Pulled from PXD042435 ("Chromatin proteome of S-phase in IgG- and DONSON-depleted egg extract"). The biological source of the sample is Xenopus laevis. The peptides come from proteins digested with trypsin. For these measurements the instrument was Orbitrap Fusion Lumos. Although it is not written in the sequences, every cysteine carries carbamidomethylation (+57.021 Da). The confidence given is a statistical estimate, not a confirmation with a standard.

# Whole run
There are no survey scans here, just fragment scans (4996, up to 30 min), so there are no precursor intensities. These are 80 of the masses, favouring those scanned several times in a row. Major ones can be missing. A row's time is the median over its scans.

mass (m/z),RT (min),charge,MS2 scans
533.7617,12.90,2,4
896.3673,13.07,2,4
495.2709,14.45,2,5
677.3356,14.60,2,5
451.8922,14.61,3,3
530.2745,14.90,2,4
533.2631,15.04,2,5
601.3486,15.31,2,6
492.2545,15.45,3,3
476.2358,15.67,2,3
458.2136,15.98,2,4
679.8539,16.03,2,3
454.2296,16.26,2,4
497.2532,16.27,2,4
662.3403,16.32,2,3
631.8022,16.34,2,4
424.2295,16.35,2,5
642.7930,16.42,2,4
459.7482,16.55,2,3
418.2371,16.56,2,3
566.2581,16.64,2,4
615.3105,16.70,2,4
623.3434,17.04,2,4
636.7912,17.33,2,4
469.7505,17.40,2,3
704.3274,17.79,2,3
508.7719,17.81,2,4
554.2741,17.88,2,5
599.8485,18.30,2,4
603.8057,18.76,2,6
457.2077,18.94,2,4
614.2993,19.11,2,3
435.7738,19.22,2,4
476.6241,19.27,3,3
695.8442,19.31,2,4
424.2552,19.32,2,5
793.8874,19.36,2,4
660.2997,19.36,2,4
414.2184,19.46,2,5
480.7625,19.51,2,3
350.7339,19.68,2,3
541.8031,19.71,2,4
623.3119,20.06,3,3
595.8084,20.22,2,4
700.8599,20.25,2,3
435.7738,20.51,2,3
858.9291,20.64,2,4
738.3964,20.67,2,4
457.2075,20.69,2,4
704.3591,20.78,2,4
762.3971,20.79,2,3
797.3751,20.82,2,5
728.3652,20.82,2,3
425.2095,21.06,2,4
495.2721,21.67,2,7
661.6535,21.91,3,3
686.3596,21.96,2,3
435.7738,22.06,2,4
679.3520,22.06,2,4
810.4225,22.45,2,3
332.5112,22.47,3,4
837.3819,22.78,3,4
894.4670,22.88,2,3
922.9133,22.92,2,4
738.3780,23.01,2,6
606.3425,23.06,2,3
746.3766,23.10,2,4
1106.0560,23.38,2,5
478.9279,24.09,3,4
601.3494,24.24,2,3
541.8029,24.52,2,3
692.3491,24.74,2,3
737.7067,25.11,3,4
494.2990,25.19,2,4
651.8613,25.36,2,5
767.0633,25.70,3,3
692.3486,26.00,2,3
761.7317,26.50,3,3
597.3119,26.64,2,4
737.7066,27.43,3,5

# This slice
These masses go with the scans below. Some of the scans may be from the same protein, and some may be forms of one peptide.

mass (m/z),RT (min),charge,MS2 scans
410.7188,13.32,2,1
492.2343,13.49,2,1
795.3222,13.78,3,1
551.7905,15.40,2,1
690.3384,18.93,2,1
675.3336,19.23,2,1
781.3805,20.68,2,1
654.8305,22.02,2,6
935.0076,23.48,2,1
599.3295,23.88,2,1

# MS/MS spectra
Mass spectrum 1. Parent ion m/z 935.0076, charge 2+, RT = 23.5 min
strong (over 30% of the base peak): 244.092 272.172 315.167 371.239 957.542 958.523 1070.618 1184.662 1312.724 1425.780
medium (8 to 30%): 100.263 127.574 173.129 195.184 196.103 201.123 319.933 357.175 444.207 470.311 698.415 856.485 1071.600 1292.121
What each peak is: y(2) +PR (272.17) | y(3) +V (371.24) | y(4) +V (470.31) | y(6) +EV (698.42) | y(8) +SA (856.49) | y(9) +T (957.54) | y(10) +L (1070.62) | y(11) +N (1184.66) | y(12) +Q (1312.72) | y(13) +L (1425.78) | b(2) +TV (201.12) | b(3) +N (315.17) | b(4) +E (444.21) | a(2) (173.13) | int. NE (244.09) | int. NEL (357.18)
Putative IDs: {"TVNELQNLTSAEVVVPR": "99%"}

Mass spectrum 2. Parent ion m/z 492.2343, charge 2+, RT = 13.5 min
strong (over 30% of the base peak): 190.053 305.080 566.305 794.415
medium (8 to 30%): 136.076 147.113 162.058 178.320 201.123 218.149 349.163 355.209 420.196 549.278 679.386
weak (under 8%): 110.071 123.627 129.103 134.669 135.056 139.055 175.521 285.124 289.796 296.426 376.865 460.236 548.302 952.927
What each peak is: y(1) +K (147.11) | y(2) +A (218.15) | y(3) +H (355.21) | y(5) +PN (566.31) | y(6) +L (679.39) | y(7) +D (794.42) | b(1) +(+42.01)-M(+15.99) (190.05) | b(2) +D (305.08) | y(1)-H2O (129.10) | y(2)-NH3 (201.12) | y(5)-NH3 (549.28) | a(1) (162.06) | prec-CH4SO++ (460.24) | int. PNH (349.16) | int. PNHA (420.20) | Imm-H (110.07)
Putative IDs: {"(+42.01)-M(+15.99)DLPNHAK": "99%"}

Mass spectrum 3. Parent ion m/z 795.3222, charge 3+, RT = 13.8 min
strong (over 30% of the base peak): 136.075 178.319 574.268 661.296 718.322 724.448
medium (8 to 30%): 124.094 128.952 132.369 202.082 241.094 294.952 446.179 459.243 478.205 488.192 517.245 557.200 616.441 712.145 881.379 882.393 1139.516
What each peak is: no ion series assigned
Putative IDs: not identified

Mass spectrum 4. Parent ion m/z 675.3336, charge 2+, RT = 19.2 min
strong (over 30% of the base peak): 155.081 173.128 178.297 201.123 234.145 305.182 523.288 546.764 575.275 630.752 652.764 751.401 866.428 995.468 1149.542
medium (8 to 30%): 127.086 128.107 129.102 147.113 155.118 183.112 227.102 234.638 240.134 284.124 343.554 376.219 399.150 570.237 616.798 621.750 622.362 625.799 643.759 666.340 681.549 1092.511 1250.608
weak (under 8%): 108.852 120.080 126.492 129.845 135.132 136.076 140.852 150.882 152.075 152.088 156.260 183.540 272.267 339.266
What each peak is: y(1) +K (147.11) | y(2) +S (234.15) | y(3) +A (305.18) | y(4) +A (376.22) | y(5) +F (523.29) | y(6) +V (622.36) | y(7) +E (751.40) | y(8) +D (866.43) | y(9) +E (995.47) | y(10) +P (1092.51) | y(10)++ (546.76) | y(11) +G (1149.54) | y(11)++ (575.28) | y(12)++ +T (625.80) | b(2) +VT (201.12) | y(1)-H2O (129.10) | y(12)-H2O++ (616.80) | b(2)-H2O (183.11) | b(3)-H2O (240.13) | a(2) (173.13) | int. GP-CO (127.09) | int. GP (155.08) | int. PE (227.10) | int. GPE (284.12) | int. GPED (399.15) | int. PEDEV (570.24) | Imm-F (120.08)
Putative IDs: {"VTGPEDEVFAASK": "99%"}

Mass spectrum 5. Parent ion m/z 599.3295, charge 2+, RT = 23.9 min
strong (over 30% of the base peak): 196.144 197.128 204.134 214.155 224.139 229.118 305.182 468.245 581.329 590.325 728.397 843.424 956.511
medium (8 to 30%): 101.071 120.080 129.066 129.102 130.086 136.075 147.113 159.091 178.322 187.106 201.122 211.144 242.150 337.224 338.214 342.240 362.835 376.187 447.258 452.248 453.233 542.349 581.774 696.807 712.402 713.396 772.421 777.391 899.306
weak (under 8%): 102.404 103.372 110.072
What each peak is: y(1) +K (147.11) | y(2) +G (204.13) | y(3) +T (305.18) | y(4) +Y (468.25) | y(5) +I (581.33) | y(6) +F (728.40) | y(7) +D (843.42) | y(8) +L (956.51) | b(2) +QI (242.15) | y(1)-H2O (129.10) | y(1)-NH3 (130.09) | y(2)-NH3 (187.11) | b(2)-H2O (224.14) | b(3)-H2O (337.22) | b(4)-H2O (452.25) | b(4)-NH3 (453.23) | b(6)-H2O (712.40) | a(1) (101.07) | a(2) (214.16) | prec-H2O++ (590.33) | int. LD-CO (201.12) | int. LD (229.12) | int. LDF (376.19) | Imm-F (120.08) | Imm-Y (136.08)
Putative IDs: {"QILDFIYTGK": "99%"}

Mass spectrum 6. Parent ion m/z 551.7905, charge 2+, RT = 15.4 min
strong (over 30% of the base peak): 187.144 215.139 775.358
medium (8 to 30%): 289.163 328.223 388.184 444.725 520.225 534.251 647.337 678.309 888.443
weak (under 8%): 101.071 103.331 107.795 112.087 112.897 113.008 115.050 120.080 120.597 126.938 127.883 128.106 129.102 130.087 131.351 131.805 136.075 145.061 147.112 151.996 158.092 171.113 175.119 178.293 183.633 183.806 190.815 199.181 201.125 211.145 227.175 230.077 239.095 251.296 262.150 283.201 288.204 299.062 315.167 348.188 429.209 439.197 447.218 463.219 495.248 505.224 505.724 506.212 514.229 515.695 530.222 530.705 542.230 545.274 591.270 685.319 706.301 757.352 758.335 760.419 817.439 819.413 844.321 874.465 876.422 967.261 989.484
What each peak is: y(1) +K (147.11) | y(3) +NS (348.19) | y(4) +D (463.22) | y(5) +Q (591.27) | y(6) +S (678.31) | y(7) +P (775.36) | y(7)++ (388.18) | y(8) +L (888.44) | y(8)++ (444.73) | b(2) +TL (215.14) | b(3) +L (328.22) | y(1)-H2O (129.10) | y(1)-NH3 (130.09) | y(7)-H2O (757.35) | y(7)-NH3 (758.34) | a(2) (187.14) | int. LL-CO (199.18) | int. LP (211.15) | int. LL (227.18) | int. DN (230.08) | Imm-Q (101.07)
Putative IDs: {"TLLPSQDNSK": "99%"}

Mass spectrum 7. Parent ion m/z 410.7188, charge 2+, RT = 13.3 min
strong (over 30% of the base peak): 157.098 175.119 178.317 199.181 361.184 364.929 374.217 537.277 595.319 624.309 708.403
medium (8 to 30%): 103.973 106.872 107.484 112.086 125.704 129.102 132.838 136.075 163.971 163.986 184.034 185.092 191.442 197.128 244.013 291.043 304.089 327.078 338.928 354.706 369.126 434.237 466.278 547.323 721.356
What each peak is: y(1) +R (175.12) | y(4) +AAG (374.22) | y(5) +Y (537.28) | y(6) +S (624.31) | y(7) +P (721.36) | y(7)++ (361.18) | b(2) +VP (197.13) | Imm-R-NH3 (112.09) | Imm-Y (136.08)
Putative IDs: {"VPSYAAGR": "90%"}

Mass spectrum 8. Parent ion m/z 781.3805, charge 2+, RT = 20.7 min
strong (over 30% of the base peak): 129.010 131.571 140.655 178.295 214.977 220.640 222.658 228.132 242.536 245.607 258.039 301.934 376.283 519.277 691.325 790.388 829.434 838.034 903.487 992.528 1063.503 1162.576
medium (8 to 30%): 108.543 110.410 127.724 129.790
What each peak is: y(5) (519.28) | y(7) +GD (691.33) | y(8) +V (790.39) | y(9) +I (903.49) | y(10) +C (1063.50) | y(11) +V (1162.58)
Putative IDs: {"GDINVCIVGDPSTSK": "90%"}

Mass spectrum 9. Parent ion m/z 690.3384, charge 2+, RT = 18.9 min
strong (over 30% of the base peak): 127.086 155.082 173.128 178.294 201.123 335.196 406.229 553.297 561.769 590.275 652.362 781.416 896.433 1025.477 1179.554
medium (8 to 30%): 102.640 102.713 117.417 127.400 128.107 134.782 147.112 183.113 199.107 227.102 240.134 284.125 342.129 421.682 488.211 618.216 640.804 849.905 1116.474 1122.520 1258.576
What each peak is: y(1) +K (147.11) | y(3) +TS (335.20) | y(4) +A (406.23) | y(5) +F (553.30) | y(6) +V (652.36) | y(7) +E (781.42) | y(8) +D (896.43) | y(9) +E (1025.48) | y(10) +P (1122.52) | y(10)++ (561.77) | y(11) +G (1179.55) | y(11)++ (590.28) | y(12)++ +T (640.80) | b(2) +VT (201.12) | b(2)-H2O (183.11) | b(3)-H2O (240.13) | a(2) (173.13) | int. GP-CO (127.09) | int. GP (155.08) | int. PE-CO (199.11) | int. PE (227.10) | int. GPE (284.13) | int. PED (342.13)
Putative IDs: {"VTGPEDEVFATSK": "99%"}

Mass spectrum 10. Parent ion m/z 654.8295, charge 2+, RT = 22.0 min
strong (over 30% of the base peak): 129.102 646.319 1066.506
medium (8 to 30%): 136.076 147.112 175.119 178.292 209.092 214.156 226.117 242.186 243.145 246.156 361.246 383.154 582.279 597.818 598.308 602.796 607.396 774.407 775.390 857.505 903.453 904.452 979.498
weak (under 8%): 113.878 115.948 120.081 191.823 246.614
What each peak is: no ion series assigned
Putative IDs: unknown

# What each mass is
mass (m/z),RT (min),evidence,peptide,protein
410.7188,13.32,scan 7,VPSYAAGR,igf2bp3-a (or a close relative)
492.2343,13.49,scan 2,(+42.01)-M(+15.99)DLPNHAK,hic2.L
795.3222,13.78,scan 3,not assigned,-
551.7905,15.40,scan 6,TLLPSQDNSK,ubtf-a
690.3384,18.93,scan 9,VTGPEDEVFATSK,hic2.L
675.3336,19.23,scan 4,VTGPEDEVFAASK,a variant or close relative of hic2.L
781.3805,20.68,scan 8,GDINVCIVGDPSTSK,mmcm6
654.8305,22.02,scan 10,not assigned,-
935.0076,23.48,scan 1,TVNELQNLTSAEVVVPR,igf2bp3-a (or a close relative)
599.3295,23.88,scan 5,QILDFIYTGK,hic2.L

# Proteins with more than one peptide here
- Scans 1 and 7: 2 peptides of Insulin-like growth factor 2 mRNA-binding protein 3-A (igf2bp3-a, O73932). These scans cover residues 507-514 and 522-538 of its 594 residues. Each could also come from a close relative.
- Scans 2, 4, 5 and 9: 4 peptides of Hypermethylated in cancer 1 protein (hic2.L, A0A8J0UNR0) or of its close relatives.